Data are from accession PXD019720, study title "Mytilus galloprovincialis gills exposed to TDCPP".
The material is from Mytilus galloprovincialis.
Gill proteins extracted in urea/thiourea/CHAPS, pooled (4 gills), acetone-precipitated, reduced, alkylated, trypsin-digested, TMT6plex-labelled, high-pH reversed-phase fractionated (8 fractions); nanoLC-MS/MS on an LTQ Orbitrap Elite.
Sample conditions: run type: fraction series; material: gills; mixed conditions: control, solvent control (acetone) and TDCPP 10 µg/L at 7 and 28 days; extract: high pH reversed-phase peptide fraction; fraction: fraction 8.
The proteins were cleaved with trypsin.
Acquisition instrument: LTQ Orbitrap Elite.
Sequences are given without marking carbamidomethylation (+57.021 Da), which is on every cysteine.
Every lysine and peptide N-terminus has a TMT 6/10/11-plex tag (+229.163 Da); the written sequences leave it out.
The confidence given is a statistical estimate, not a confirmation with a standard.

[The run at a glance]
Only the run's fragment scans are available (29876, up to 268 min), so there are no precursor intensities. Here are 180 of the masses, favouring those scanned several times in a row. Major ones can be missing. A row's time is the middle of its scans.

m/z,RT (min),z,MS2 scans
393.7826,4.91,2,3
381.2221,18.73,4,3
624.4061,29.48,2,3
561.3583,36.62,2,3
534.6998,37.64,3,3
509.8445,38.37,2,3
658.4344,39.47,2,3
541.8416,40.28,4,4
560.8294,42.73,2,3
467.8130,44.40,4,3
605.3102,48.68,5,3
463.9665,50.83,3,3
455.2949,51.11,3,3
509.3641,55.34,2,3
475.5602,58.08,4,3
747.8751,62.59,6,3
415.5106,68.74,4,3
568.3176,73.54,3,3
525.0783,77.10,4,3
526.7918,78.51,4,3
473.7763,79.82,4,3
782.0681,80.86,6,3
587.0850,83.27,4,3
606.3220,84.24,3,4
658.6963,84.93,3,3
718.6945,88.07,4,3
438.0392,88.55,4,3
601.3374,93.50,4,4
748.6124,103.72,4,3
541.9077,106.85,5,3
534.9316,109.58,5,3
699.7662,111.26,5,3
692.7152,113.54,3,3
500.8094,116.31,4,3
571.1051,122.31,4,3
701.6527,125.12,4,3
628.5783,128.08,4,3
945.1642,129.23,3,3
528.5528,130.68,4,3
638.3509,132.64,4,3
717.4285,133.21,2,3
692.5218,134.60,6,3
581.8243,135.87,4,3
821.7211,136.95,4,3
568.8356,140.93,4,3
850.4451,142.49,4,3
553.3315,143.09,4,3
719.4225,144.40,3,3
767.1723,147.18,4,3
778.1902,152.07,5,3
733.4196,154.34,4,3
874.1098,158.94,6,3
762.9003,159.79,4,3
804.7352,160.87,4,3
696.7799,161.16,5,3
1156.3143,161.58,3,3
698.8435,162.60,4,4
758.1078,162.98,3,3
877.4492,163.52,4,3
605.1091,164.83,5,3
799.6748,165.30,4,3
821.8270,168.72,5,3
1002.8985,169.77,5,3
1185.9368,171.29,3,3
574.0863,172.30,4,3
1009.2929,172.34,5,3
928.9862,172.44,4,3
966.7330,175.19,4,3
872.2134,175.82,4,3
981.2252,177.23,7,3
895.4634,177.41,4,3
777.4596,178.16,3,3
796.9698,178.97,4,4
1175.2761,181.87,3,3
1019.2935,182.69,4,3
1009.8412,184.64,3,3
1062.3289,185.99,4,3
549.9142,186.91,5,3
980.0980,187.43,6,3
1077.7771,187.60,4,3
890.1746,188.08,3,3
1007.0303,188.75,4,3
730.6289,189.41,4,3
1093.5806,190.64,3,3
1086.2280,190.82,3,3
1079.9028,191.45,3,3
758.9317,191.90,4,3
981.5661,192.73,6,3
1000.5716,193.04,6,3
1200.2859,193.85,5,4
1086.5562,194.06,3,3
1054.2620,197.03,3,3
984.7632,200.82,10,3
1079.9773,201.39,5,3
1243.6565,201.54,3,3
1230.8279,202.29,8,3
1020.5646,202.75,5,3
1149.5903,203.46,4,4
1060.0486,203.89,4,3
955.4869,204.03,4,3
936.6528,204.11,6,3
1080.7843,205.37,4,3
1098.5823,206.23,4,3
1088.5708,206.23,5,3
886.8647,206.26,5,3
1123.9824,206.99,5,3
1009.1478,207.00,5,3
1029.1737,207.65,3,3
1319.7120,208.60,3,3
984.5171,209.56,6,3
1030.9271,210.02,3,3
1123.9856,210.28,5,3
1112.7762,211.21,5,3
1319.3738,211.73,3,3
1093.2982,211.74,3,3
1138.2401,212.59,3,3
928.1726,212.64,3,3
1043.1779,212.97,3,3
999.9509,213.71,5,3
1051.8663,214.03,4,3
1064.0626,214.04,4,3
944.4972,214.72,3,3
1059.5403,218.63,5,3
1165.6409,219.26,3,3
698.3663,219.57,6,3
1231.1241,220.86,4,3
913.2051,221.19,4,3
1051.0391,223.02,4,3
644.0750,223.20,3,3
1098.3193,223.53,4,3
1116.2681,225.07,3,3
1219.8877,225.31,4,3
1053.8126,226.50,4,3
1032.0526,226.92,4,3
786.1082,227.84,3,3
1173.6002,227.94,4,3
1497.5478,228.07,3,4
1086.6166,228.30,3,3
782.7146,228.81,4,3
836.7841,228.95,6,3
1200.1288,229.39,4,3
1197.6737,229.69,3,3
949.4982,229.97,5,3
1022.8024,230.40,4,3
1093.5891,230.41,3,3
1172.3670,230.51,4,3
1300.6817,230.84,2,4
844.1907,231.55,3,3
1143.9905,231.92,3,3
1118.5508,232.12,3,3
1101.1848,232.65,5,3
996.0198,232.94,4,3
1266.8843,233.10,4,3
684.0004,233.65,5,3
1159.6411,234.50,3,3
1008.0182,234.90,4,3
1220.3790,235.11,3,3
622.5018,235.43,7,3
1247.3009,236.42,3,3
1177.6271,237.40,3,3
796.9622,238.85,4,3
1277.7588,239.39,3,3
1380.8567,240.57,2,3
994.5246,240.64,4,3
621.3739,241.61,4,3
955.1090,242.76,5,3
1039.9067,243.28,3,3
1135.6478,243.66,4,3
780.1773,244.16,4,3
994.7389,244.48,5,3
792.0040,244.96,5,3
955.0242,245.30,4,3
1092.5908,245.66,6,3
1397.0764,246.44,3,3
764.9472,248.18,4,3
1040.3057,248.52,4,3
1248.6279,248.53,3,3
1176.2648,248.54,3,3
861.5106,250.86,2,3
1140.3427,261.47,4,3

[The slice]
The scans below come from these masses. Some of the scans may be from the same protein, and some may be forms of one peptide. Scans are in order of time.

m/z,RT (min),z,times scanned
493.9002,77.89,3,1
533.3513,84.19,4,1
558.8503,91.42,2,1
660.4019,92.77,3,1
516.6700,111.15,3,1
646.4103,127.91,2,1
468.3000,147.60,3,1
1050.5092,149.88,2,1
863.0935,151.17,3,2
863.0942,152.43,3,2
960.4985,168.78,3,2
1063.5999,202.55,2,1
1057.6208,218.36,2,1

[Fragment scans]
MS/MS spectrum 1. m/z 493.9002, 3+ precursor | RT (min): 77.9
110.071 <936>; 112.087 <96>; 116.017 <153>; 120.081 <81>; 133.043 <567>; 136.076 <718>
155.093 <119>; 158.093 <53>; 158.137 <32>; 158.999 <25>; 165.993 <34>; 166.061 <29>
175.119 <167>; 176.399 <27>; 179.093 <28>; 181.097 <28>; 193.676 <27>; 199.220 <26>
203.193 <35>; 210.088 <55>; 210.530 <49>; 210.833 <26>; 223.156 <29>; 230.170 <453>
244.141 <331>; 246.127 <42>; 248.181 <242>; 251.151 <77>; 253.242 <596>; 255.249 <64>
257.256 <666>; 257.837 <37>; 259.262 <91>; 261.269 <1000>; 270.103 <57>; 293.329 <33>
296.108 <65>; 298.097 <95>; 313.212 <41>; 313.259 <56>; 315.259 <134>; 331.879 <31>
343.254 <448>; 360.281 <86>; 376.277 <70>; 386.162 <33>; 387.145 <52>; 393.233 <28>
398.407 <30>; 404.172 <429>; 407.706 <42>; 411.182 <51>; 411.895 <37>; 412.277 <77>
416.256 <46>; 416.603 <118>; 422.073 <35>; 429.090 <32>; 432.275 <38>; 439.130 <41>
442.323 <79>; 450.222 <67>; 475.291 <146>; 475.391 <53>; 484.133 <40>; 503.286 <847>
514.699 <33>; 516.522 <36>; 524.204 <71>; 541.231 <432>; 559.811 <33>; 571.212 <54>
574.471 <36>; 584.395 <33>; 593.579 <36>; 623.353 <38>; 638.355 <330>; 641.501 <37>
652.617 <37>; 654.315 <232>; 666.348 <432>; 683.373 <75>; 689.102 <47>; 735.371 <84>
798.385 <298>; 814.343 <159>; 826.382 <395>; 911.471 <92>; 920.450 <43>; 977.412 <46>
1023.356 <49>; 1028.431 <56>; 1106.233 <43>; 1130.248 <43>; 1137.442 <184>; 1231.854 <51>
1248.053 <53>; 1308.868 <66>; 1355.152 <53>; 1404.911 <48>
Peak assignments:
mz,ion
110.071,immonium H
503.286,b2
136.076,immonium Y
133.043,immonium C(cam)
230.170,tag ion
343.254,b1
541.231,y4
666.348,b3
404.172,y3
826.382,b4
244.141,y2
638.355,a3
798.385,a4
654.315,y5
1137.442,y8
175.119,y1
814.343,y6
475.291,a2
315.259,a1
112.087,immonium R-NH3
298.097,internal HC
251.151,internal LH
524.204,y4-NH3
270.103,internal HC-CO
571.212,internal CLHC
158.093,y1-NH3
387.145,y3-NH3
411.182,internal CLH
977.412,y7
484.133,internal CYC
386.162,y3-H2O
223.156,internal LH-CO
Peptide candidates:
1. ICYCLHCS(-h2o)R (very likely)

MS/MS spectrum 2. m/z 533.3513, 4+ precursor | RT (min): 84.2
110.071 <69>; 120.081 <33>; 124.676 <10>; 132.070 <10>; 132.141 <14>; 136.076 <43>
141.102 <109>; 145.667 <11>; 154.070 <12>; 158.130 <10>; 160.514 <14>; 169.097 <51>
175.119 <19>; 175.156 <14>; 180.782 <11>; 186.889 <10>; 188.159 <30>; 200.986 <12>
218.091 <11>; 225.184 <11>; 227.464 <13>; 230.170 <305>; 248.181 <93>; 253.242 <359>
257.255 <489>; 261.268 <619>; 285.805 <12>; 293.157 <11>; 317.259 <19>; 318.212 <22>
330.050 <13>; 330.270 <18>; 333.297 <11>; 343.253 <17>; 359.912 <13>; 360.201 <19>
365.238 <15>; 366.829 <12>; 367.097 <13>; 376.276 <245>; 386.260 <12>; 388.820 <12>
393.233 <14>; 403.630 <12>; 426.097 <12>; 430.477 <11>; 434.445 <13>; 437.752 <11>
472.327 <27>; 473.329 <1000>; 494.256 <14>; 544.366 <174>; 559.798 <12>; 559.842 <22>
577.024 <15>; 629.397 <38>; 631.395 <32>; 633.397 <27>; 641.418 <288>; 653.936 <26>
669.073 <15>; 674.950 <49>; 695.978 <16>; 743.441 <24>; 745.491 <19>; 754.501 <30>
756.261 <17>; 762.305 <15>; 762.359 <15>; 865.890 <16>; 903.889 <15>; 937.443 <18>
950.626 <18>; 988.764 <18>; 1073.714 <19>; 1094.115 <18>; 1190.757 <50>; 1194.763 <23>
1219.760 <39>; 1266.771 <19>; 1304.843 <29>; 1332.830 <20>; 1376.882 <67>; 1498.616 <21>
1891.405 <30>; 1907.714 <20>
Peak assignments:
mz,ion
473.329,y2
230.170,tag ion
641.418,y4
376.276,y1
544.366,y3
1376.882,b6
136.076,immonium Y
754.501,y5
745.491,b7 2+
365.238,a1
393.233,b1
Peptide candidates:
1. YKKPTALPAPK (near certain)

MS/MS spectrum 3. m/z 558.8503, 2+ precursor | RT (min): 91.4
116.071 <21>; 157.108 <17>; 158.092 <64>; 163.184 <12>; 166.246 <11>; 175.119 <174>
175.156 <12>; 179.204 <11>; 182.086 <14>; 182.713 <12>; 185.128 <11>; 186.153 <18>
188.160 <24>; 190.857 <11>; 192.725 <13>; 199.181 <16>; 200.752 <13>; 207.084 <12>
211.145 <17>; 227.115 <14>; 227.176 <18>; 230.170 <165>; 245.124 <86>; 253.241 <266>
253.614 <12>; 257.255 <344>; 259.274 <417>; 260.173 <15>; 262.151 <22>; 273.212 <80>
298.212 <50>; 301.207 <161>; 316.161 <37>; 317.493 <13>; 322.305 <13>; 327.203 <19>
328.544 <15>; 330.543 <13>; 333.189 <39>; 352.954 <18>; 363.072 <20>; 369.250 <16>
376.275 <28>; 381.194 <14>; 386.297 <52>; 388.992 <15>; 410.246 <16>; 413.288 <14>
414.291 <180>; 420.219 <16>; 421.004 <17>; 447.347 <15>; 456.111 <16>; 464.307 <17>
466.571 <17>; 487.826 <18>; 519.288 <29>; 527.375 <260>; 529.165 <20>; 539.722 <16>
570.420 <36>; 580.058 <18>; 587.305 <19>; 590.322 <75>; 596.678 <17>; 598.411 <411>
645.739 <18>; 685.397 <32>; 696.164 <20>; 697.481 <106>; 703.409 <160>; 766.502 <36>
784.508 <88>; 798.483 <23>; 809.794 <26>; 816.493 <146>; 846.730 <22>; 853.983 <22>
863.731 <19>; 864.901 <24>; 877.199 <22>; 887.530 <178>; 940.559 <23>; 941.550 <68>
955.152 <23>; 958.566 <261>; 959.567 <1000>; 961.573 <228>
Peak assignments:
mz,ion
598.411,b4
527.375,b3
414.291,b2
175.119,y1
230.170,tag ion
301.207,b1
703.409,y7
816.493,y8
697.481,b5
784.508,b6
245.124,y2-NH3
273.212,a1
590.322,y6
158.092,y1-NH3
386.297,a2
298.212,internal ILA
333.189,y3
316.161,y3-NH3
766.502,b6-H2O
570.420,a4
685.397,y7-H2O
519.288,y5
798.483,y8-H2O
262.151,y2
157.108,y1-H2O
420.219,y4
Peptide candidates:
1. AILAVSASR (near certain)

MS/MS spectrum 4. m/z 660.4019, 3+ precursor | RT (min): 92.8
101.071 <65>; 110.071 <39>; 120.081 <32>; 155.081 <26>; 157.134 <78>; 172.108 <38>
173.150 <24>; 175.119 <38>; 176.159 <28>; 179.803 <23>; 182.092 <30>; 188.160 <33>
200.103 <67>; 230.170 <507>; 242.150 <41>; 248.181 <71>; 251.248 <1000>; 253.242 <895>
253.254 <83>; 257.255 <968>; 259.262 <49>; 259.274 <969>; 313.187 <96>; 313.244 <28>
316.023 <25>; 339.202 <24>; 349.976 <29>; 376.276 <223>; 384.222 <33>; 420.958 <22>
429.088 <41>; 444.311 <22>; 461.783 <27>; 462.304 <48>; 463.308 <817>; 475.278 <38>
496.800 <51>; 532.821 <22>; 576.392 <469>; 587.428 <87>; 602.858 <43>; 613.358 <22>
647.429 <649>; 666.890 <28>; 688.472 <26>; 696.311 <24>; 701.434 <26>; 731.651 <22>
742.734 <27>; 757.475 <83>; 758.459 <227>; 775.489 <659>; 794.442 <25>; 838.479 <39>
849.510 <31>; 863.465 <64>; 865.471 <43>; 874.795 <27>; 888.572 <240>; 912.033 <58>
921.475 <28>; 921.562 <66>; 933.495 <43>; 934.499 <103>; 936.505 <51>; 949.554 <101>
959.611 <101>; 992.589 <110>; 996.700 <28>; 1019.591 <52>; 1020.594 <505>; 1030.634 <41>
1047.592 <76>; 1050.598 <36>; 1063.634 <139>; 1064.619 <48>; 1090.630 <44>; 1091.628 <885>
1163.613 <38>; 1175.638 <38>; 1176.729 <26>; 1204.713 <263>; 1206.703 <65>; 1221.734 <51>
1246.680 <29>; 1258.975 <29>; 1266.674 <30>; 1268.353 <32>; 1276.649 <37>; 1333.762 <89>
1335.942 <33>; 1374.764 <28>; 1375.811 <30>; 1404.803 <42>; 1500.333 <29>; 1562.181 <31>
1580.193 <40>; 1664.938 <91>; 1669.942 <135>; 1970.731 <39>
Peak assignments:
mz,ion
1091.628,b6
463.308,y2
775.489,y5
647.429,y4
230.170,tag ion
1020.594,b5
576.392,y3
1204.713,b7
888.572,y6
758.459,y5-NH3
376.276,y1
1063.634,a6
949.554,b4
959.611,y7
313.187,internal AIQ
587.428,b1
757.475,y5-H2O
200.103,internal QA
921.562,a4
101.071,immonium Q
602.858,b7 2+
242.150,internal IQ
172.108,internal QA-CO
475.278,b4 2+
384.222,internal AAIQ
666.890,b8 2+
1374.764,y11-H2O
688.472,b2
Peptide candidates:
1. KTCTAAIQAISK (near certain)

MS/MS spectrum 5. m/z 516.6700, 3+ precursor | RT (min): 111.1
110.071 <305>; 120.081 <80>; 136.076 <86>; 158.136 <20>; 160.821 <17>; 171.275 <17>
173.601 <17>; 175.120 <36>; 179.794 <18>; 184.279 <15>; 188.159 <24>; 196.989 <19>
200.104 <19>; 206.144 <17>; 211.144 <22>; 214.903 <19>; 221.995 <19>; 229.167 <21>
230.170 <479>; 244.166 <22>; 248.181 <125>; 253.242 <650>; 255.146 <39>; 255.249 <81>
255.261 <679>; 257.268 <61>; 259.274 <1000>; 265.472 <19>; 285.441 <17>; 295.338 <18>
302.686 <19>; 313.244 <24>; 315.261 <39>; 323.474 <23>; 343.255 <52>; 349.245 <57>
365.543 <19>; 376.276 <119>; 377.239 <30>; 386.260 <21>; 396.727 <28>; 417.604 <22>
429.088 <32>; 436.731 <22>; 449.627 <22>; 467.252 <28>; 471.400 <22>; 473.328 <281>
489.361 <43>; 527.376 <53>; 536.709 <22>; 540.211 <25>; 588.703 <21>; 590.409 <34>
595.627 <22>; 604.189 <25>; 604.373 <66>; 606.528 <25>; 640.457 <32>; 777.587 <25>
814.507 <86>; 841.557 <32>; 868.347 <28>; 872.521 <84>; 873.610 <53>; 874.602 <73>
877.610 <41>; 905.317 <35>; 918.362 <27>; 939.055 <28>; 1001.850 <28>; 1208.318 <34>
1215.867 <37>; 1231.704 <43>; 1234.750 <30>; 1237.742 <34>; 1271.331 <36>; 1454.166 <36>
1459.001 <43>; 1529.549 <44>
Peak assignments:
mz,ion
230.170,tag ion
473.328,y2
376.276,y1
814.507,y5
120.081,immonium F
604.373,y3
349.245,a1
377.239,b1
302.686,y3 2+
Peptide candidates:
1. FKPLMPK (very likely)

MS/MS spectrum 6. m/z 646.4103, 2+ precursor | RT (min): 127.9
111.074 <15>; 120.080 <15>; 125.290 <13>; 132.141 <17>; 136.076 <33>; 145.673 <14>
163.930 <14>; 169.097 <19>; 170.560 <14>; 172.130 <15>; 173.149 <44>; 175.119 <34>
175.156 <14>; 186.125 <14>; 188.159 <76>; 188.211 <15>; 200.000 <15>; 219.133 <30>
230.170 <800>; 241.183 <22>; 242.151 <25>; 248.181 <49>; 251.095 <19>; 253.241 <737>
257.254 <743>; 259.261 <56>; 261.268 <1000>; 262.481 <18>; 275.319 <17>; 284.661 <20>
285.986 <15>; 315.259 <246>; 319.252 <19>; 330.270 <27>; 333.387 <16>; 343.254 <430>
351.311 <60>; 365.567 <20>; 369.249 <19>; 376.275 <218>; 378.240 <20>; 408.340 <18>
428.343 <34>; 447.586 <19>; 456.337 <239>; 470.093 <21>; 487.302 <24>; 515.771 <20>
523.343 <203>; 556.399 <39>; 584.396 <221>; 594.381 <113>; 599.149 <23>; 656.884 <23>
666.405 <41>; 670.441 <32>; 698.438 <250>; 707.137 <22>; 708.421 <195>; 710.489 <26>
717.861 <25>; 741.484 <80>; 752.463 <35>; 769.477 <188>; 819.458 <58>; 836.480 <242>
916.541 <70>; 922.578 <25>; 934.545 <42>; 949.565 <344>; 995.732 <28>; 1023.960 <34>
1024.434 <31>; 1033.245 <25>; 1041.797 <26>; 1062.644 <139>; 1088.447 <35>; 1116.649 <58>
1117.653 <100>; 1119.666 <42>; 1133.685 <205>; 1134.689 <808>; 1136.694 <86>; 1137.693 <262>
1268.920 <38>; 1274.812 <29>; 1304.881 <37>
Peak assignments:
mz,ion
230.170,tag ion
343.254,b1
949.565,y6
698.438,b4
315.259,a1
836.480,y5
456.337,b2
584.396,b3
376.275,y1
523.343,y2
708.421,y4
769.477,b5
594.381,y3
741.484,a5
916.541,b6
819.458,y5-NH3
556.399,a3
428.343,a2
670.441,a4
120.080,immonium F
Peptide candidates:
1. LLQNAFK (near certain)

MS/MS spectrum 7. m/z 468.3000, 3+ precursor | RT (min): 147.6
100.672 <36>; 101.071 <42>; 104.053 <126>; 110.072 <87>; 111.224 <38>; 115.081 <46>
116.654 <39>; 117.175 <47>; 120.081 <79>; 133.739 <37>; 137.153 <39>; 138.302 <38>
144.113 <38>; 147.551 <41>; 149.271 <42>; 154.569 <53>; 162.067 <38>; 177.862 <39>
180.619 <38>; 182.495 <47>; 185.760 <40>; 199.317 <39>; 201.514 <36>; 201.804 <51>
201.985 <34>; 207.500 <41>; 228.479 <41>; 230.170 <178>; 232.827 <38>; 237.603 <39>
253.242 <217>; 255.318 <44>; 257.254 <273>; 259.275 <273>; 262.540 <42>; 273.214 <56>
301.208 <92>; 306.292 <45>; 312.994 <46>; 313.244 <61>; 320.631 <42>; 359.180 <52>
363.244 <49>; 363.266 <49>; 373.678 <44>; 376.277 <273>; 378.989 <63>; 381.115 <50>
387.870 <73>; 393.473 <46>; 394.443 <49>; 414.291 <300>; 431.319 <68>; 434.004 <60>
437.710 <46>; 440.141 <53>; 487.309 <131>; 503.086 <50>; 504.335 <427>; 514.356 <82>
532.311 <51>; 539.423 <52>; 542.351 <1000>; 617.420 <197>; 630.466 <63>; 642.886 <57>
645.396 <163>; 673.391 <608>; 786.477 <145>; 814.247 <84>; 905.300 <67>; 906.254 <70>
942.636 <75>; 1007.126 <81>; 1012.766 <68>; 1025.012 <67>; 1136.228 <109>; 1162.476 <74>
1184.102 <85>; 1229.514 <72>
Peak assignments:
mz,ion
542.351,b3
673.391,b4
504.335,y2
414.291,b2
376.277,y1
617.420,y3
230.170,tag ion
645.396,a4
786.477,b5
487.309,y2-NH3
104.053,immonium M
301.208,b1
514.356,a3
273.214,a1
101.071,immonium Q
Peptide candidates:
1. ALQMLIQK (near certain)

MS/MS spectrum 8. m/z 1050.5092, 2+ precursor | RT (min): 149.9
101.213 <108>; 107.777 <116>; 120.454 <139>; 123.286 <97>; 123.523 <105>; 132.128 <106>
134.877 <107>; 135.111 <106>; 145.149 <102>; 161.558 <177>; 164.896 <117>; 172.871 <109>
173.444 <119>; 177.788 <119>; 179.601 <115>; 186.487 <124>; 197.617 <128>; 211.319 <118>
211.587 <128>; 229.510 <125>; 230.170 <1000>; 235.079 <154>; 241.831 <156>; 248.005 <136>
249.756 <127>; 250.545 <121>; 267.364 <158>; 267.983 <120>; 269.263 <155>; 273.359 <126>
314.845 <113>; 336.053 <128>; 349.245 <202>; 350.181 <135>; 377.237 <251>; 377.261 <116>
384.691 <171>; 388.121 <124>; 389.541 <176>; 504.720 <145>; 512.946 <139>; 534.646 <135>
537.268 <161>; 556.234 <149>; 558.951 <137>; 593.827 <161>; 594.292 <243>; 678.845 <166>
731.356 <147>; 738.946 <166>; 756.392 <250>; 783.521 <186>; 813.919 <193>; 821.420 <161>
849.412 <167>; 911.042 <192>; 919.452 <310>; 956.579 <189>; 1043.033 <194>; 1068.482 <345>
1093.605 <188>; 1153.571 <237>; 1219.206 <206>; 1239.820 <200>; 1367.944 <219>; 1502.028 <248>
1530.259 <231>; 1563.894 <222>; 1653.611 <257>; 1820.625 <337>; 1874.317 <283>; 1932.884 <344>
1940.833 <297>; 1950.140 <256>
Peak assignments:
mz,ion
230.170,tag ion
1068.482,b8
919.452,y5
377.237,b1
756.392,y4
594.292,b3
349.245,a1
537.268,b2
821.420,b6
Peptide candidates:
1. FCGLGGCSLYGCYK (very likely)

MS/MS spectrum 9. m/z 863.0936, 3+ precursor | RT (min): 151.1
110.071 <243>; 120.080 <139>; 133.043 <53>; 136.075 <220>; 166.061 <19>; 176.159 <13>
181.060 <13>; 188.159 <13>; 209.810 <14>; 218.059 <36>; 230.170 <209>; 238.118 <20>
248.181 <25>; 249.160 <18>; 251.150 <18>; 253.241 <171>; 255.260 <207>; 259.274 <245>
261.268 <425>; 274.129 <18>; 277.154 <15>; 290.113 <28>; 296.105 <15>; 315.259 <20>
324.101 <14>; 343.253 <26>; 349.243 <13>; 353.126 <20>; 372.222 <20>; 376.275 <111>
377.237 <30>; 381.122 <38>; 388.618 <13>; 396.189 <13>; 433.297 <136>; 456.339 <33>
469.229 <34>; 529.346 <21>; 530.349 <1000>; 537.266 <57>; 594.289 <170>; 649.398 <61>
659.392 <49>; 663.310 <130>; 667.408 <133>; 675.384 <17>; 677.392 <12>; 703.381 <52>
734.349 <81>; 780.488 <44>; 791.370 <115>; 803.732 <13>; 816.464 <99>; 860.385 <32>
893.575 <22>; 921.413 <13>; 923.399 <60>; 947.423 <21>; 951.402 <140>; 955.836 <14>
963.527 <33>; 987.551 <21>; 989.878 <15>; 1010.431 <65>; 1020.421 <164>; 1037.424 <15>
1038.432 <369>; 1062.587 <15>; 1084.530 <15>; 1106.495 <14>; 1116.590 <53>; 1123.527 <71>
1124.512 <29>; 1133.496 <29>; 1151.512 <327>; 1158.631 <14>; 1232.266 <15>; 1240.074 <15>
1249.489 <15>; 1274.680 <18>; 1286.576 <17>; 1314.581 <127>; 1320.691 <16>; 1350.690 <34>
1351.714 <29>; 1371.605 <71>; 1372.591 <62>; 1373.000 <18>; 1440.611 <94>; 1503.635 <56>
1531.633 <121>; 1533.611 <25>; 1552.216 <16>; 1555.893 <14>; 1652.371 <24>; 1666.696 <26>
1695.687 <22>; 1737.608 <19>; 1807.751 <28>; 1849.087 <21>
Peak assignments:
mz,ion
530.349,y3
1038.432,b8
1151.512,b9
110.071,immonium H
136.075,immonium Y
230.170,tag ion
594.289,b3
1020.421,b8-H2O
951.402,b7
120.080,immonium F
433.297,y2
667.408,y4
663.310,b4
1314.581,b10
1531.633,b12
791.370,b6
376.275,y1
734.349,b5
1371.605,b11
1123.527,a9
1010.431,a8
649.398,y4-H2O
923.399,a7
537.266,b2
1503.635,a12
133.043,immonium C(cam)
780.488,y5
381.122,internal YGC
218.059,internal CG
377.237,b1
1133.496,b9-H2O
893.575,y6
249.160,internal LY-CO
251.150,internal LH
1286.576,a10
296.105,internal CY-CO
277.154,internal LY
1106.495,b18 2+
324.101,internal CY
349.243,a1
Peptide candidates:
1. FCGS(-h2o)AGCSLYGCYLLHPGK (very likely)

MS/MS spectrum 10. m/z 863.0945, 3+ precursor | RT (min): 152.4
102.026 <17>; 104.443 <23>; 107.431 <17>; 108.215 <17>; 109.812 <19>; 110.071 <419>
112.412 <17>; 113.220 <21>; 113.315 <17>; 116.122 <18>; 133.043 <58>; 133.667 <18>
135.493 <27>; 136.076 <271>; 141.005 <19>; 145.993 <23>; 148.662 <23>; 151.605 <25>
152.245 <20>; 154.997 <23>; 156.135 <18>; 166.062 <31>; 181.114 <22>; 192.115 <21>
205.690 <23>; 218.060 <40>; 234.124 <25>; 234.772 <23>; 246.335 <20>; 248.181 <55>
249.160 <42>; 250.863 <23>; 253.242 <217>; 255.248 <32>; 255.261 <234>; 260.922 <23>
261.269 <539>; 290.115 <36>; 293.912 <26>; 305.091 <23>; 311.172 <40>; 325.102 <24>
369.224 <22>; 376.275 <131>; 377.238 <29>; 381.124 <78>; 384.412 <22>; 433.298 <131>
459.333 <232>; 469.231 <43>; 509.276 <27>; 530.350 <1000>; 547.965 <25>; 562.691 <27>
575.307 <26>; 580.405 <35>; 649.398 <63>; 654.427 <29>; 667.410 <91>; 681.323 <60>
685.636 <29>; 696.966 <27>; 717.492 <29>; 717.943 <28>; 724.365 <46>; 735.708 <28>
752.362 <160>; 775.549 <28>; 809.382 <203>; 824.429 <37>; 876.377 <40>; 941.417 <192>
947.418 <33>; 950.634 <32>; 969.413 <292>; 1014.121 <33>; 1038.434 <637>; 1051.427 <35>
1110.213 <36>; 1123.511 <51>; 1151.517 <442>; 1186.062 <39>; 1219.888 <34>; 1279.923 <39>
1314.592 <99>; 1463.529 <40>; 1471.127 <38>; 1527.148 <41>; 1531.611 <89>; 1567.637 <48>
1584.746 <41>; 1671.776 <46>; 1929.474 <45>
Same precursor as scan 9. A modification may sit on another residue here, which would move the fragments between the two sites. Shared peaks include that scan's b1, b8, b9, b10, y1, y2, y3 and y4.
Peak assignments:
mz,ion
530.350,y3
1038.434,b8
1151.517,b9
110.071,immonium H
969.413,b7
136.076,immonium Y
809.382,b6
941.417,a7
752.362,b5
376.275,y1
433.298,y2
1314.592,b10
667.410,y4
381.124,internal YGC
649.398,y4-H2O
681.323,b4
133.043,immonium C(cam)
724.365,a5
218.060,internal CG
377.238,b1
509.276,a2
305.091,internal CGS
Peptide candidates:
1. FCGSAGCS(-h2o)LYGCYLLHPGK (very likely)

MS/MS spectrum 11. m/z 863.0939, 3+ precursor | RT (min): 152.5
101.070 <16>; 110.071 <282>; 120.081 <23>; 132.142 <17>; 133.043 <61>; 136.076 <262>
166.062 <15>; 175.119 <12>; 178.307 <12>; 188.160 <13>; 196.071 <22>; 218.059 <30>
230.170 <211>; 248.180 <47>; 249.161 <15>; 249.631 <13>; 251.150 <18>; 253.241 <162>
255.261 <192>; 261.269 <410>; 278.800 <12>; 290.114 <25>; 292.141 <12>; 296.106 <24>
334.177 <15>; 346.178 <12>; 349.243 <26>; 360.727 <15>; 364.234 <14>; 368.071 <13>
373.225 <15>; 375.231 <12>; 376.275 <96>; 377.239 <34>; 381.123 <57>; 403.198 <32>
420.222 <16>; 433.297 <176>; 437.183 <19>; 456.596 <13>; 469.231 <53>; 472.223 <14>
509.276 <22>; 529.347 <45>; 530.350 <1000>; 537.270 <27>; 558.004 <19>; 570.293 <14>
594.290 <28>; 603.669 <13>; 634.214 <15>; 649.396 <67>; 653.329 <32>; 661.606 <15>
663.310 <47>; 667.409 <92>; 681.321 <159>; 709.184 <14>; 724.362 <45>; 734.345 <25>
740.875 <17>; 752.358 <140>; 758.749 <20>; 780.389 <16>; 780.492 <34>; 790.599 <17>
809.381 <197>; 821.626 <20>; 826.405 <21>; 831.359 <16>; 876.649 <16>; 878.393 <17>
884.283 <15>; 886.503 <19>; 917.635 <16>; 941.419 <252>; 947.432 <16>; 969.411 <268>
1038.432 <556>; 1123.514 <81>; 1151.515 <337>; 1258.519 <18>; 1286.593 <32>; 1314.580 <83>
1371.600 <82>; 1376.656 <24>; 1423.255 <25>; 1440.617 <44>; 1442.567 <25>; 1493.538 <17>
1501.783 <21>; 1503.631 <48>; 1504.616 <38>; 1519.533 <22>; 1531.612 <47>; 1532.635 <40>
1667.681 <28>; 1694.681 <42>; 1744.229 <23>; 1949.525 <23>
The same precursor as scan 9. A modification may sit on another residue here, which would move the fragments between the two sites. The peaks in common include that scan's b9, b10, b11, y1, y2, y3, y4 and y5.
Peak assignments:
mz,ion
530.350,y3
1038.432,b8
1151.515,b9
110.071,immonium H
969.411,b7
136.076,immonium Y
941.419,a7
230.170,tag ion
809.381,b6
433.297,y2
681.321,b4
752.358,b5
376.275,y1
667.409,y4
1314.580,b10
1371.600,b11
1123.514,a9
649.396,y4-H2O
133.043,immonium C(cam)
381.123,internal YGC
663.310,b4-H2O
724.362,a5
1694.681,b13
377.239,b1
780.492,y5
403.198,internal S(-h2o)LYG
653.329,a4
1286.593,a10
218.059,internal CG
594.290,b3
537.270,b2
349.243,a1
734.345,b5-H2O
120.081,immonium F
509.276,a2
437.183,internal CYL
251.150,internal LH
334.177,internal LYG
364.234,internal LLH
346.178,internal S(-h2o)LY
292.141,internal HPG
Peptide candidates:
1. FCGSAGCS(-h2o)LYGCYLLHPGK (very likely)

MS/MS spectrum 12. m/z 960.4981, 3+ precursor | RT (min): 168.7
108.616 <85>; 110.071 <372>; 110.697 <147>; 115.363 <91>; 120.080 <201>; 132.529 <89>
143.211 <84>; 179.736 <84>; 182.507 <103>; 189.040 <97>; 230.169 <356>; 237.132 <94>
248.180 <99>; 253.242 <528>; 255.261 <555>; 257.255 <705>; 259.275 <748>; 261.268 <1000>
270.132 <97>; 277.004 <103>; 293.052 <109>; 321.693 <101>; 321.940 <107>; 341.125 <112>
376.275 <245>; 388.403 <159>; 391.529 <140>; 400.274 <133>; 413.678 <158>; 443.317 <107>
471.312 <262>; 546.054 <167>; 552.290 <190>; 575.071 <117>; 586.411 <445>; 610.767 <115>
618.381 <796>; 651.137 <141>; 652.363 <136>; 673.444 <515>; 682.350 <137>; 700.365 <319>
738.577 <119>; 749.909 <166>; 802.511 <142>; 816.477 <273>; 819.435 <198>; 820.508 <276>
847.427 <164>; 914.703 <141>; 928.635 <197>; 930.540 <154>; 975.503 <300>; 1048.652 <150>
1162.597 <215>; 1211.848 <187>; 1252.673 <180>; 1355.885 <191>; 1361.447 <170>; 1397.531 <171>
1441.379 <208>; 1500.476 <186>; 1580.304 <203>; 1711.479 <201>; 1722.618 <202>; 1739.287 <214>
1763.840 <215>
Peak assignments:
mz,ion
618.381,b4
673.444,y4
586.411,y3
110.071,immonium H
230.169,tag ion
820.508,y5
816.477,b6
471.312,b3
376.275,y1
1162.597,b9
120.080,immonium F
400.274,b2
443.317,a3
Peptide candidates:
1. GIAFPTCVSVNNCICHFSPLK (very likely)

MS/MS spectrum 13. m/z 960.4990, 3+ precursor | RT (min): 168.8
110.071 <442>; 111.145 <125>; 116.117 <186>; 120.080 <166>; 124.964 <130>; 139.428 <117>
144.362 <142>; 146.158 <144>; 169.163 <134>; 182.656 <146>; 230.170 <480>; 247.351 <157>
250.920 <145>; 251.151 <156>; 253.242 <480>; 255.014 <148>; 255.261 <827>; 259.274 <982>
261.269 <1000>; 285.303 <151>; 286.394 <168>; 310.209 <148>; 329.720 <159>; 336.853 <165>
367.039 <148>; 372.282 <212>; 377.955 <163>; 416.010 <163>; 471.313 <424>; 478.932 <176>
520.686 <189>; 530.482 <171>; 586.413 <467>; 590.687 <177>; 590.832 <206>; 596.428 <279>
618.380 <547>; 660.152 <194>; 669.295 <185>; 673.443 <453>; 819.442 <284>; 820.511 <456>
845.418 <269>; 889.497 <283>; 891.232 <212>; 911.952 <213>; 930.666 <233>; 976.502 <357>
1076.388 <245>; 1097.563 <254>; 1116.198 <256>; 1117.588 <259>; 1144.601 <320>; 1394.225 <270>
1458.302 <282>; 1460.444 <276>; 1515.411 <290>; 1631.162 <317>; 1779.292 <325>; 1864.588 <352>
Same precursor as scan 12 and at about the same time. Recurring here: scan 12's b3, b4, y3, y4 and y5.
Peak assignments:
mz,ion
618.380,b4
230.170,tag ion
586.413,y3
820.511,y5
673.443,y4
110.071,immonium H
471.313,b3
976.502,b7
1144.601,b9-H2O
1117.588,y7
372.282,a2
120.080,immonium F
Peptide candidates:
1. GIAFPTCVSVNNCICHFSPLK (very likely)

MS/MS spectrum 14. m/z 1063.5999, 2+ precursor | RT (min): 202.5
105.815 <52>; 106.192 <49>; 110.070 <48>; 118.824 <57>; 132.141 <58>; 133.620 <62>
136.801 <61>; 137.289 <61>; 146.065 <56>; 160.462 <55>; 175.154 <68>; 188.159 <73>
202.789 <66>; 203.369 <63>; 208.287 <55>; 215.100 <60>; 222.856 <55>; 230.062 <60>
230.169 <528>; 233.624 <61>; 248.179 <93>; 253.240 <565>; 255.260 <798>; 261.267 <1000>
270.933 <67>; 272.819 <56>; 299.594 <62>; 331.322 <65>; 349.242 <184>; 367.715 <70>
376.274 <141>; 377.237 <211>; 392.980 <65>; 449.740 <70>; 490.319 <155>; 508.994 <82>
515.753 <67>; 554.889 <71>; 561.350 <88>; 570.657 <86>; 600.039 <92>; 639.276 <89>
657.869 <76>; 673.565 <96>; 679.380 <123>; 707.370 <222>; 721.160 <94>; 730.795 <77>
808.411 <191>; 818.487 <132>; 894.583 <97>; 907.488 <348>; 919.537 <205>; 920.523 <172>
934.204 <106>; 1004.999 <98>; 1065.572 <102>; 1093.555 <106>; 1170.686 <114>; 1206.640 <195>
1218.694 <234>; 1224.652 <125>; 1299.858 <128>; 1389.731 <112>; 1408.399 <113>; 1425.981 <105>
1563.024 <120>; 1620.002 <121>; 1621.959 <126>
Peak assignments:
mz,ion
230.169,tag ion
907.488,b6
1218.694,y10
707.370,b4
377.237,b1
919.537,y8
1206.640,b8
808.411,b5
349.242,a1
490.319,b2
376.274,y1
818.487,y7
1093.555,b7
1065.572,a7
561.350,y4
Peptide candidates:
1. FLGCTVWLTGLSGAGK as its M+1 isotope (near certain)

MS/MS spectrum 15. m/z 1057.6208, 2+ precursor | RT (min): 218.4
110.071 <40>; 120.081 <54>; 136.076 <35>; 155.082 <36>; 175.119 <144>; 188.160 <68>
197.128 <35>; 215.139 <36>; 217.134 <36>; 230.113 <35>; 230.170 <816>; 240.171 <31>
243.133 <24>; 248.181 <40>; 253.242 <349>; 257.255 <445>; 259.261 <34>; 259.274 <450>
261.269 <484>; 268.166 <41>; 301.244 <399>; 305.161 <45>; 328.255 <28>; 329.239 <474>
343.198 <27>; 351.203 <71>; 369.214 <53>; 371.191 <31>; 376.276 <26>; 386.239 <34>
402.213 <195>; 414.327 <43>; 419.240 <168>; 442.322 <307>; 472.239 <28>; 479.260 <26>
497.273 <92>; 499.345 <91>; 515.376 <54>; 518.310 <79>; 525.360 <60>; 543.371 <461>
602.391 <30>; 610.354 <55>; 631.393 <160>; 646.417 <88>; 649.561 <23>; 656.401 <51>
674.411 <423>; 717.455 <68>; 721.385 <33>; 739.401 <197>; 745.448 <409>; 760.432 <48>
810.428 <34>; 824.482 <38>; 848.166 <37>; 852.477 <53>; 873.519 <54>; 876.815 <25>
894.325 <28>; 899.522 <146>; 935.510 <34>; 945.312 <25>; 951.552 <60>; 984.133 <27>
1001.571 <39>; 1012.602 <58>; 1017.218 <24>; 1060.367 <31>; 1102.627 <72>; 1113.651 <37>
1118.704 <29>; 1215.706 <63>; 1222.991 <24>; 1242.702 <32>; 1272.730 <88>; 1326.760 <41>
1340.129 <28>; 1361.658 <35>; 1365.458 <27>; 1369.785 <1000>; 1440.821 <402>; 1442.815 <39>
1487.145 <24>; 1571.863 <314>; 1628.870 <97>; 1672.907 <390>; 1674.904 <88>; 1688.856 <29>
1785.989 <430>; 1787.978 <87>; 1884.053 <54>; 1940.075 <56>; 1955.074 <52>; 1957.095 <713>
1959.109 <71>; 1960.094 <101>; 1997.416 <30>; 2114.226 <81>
Peak assignments:
mz,ion
1369.785,y12
230.170,tag ion
329.239,b1
543.371,b3
1785.989,y16
674.411,b4
745.448,b5
1440.821,y13
301.244,a1
1672.907,y15
1571.863,y14
442.322,b2
402.213,y3-NH3
419.240,y3
631.393,y5
899.522,b7
175.119,y1
497.273,internal PGLTQ
1272.730,y11
646.417,a4
2114.226,precursor
518.310,y4
1102.627,y9
717.455,a5
1215.706,y10
525.360,b3-H2O
1012.602,b8
610.354,internal PGLTQL
120.081,immonium F
515.376,a3
873.519,y7
369.214,internal PGLT
656.401,b4-H2O
760.432,y6
305.161,y2-NH3
414.327,a2
268.166,internal PGL
1001.571,y8
824.482,b6-H2O
1113.651,b9
155.082,internal PG
215.139,internal LT
197.128,internal VP
230.113,internal TQ
371.191,internal QLE
472.239,internal TQLE
343.198,internal LTQ
243.133,internal LE
Peptide candidates:
1. VLTMAPGLTQLEIVPFR (near certain)

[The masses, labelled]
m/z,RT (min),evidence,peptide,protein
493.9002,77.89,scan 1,ICYCLHCS(-h2o)R,a variant or close relative of Myticin C (A7DWX0)
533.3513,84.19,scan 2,YKKPTALPAPK,MOB kinase activator 3B (A0A8B6H304)
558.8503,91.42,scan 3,AILAVSASR,Peptidase M24 domain-containing protein (A0A8B6DFV3)
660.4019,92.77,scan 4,KTCTAAIQAISK,VWFA domain-containing protein (A0A8B6EJF4)
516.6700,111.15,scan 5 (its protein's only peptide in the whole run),FKPLMPK,NADH dehydrogenase (Ubiquinone) 1 beta subcomplex subunit 8 (A0A8B6DA27) (rests on one peptide)
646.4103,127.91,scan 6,LLQNAFK,Microtubule-associated protein RP/EB family member 1 (A0A8B6D1I6)
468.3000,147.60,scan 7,ALQMLIQK,VWFA domain-containing protein (A0A8B6EJF4)
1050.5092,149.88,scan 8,FCGLGGCSLYGCYK,a variant or close relative of Myticin C (A7DWX0)
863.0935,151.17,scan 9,FCGS(-h2o)AGCSLYGCYLLHPGK,a variant or close relative of Myticin C (A7DWX0)
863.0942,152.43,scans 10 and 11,FCGSAGCS(-h2o)LYGCYLLHPGK,a variant or close relative of Myticin C (A7DWX0)
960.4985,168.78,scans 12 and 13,GIAFPTCVSVNNCICHFSPLK,Peptidase M24 domain-containing protein (A0A8B6DFV3)
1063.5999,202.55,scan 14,FLGCTVWLTGLSGAGK as its M+1 isotope,3'-phosphoadenosine 5'-phosphosulfate synthase (A0A8B6E9E5)
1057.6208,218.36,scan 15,VLTMAPGLTQLEIVPFR,3'-phosphoadenosine 5'-phosphosulfate synthase (A0A8B6E9E5)

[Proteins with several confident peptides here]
- Scans 1, 8, 9, 10 and 11: 3 peptides of Myticin C (mync_MYTGA, A7DWX0) or of its close relatives.
- Scans 3, 12 and 13: 2 peptides of Peptidase M24 domain-containing protein (MGAL_10B088931, A0A8B6DFV3). These scans cover residues 72-92 and 354-362 of its 387 residues.
- Scans 4 and 7: 2 peptides of VWFA domain-containing protein (MGAL_10B053114, A0A8B6EJF4). These scans cover residues 318-325 and 415-426 of its 432 residues.
- Scans 14 and 15: 2 peptides of 3'-phosphoadenosine 5'-phosphosulfate synthase (MGAL_10B045883, A0A8B6E9E5). These scans cover residues 39-54 and 533-549 of its 612 residues.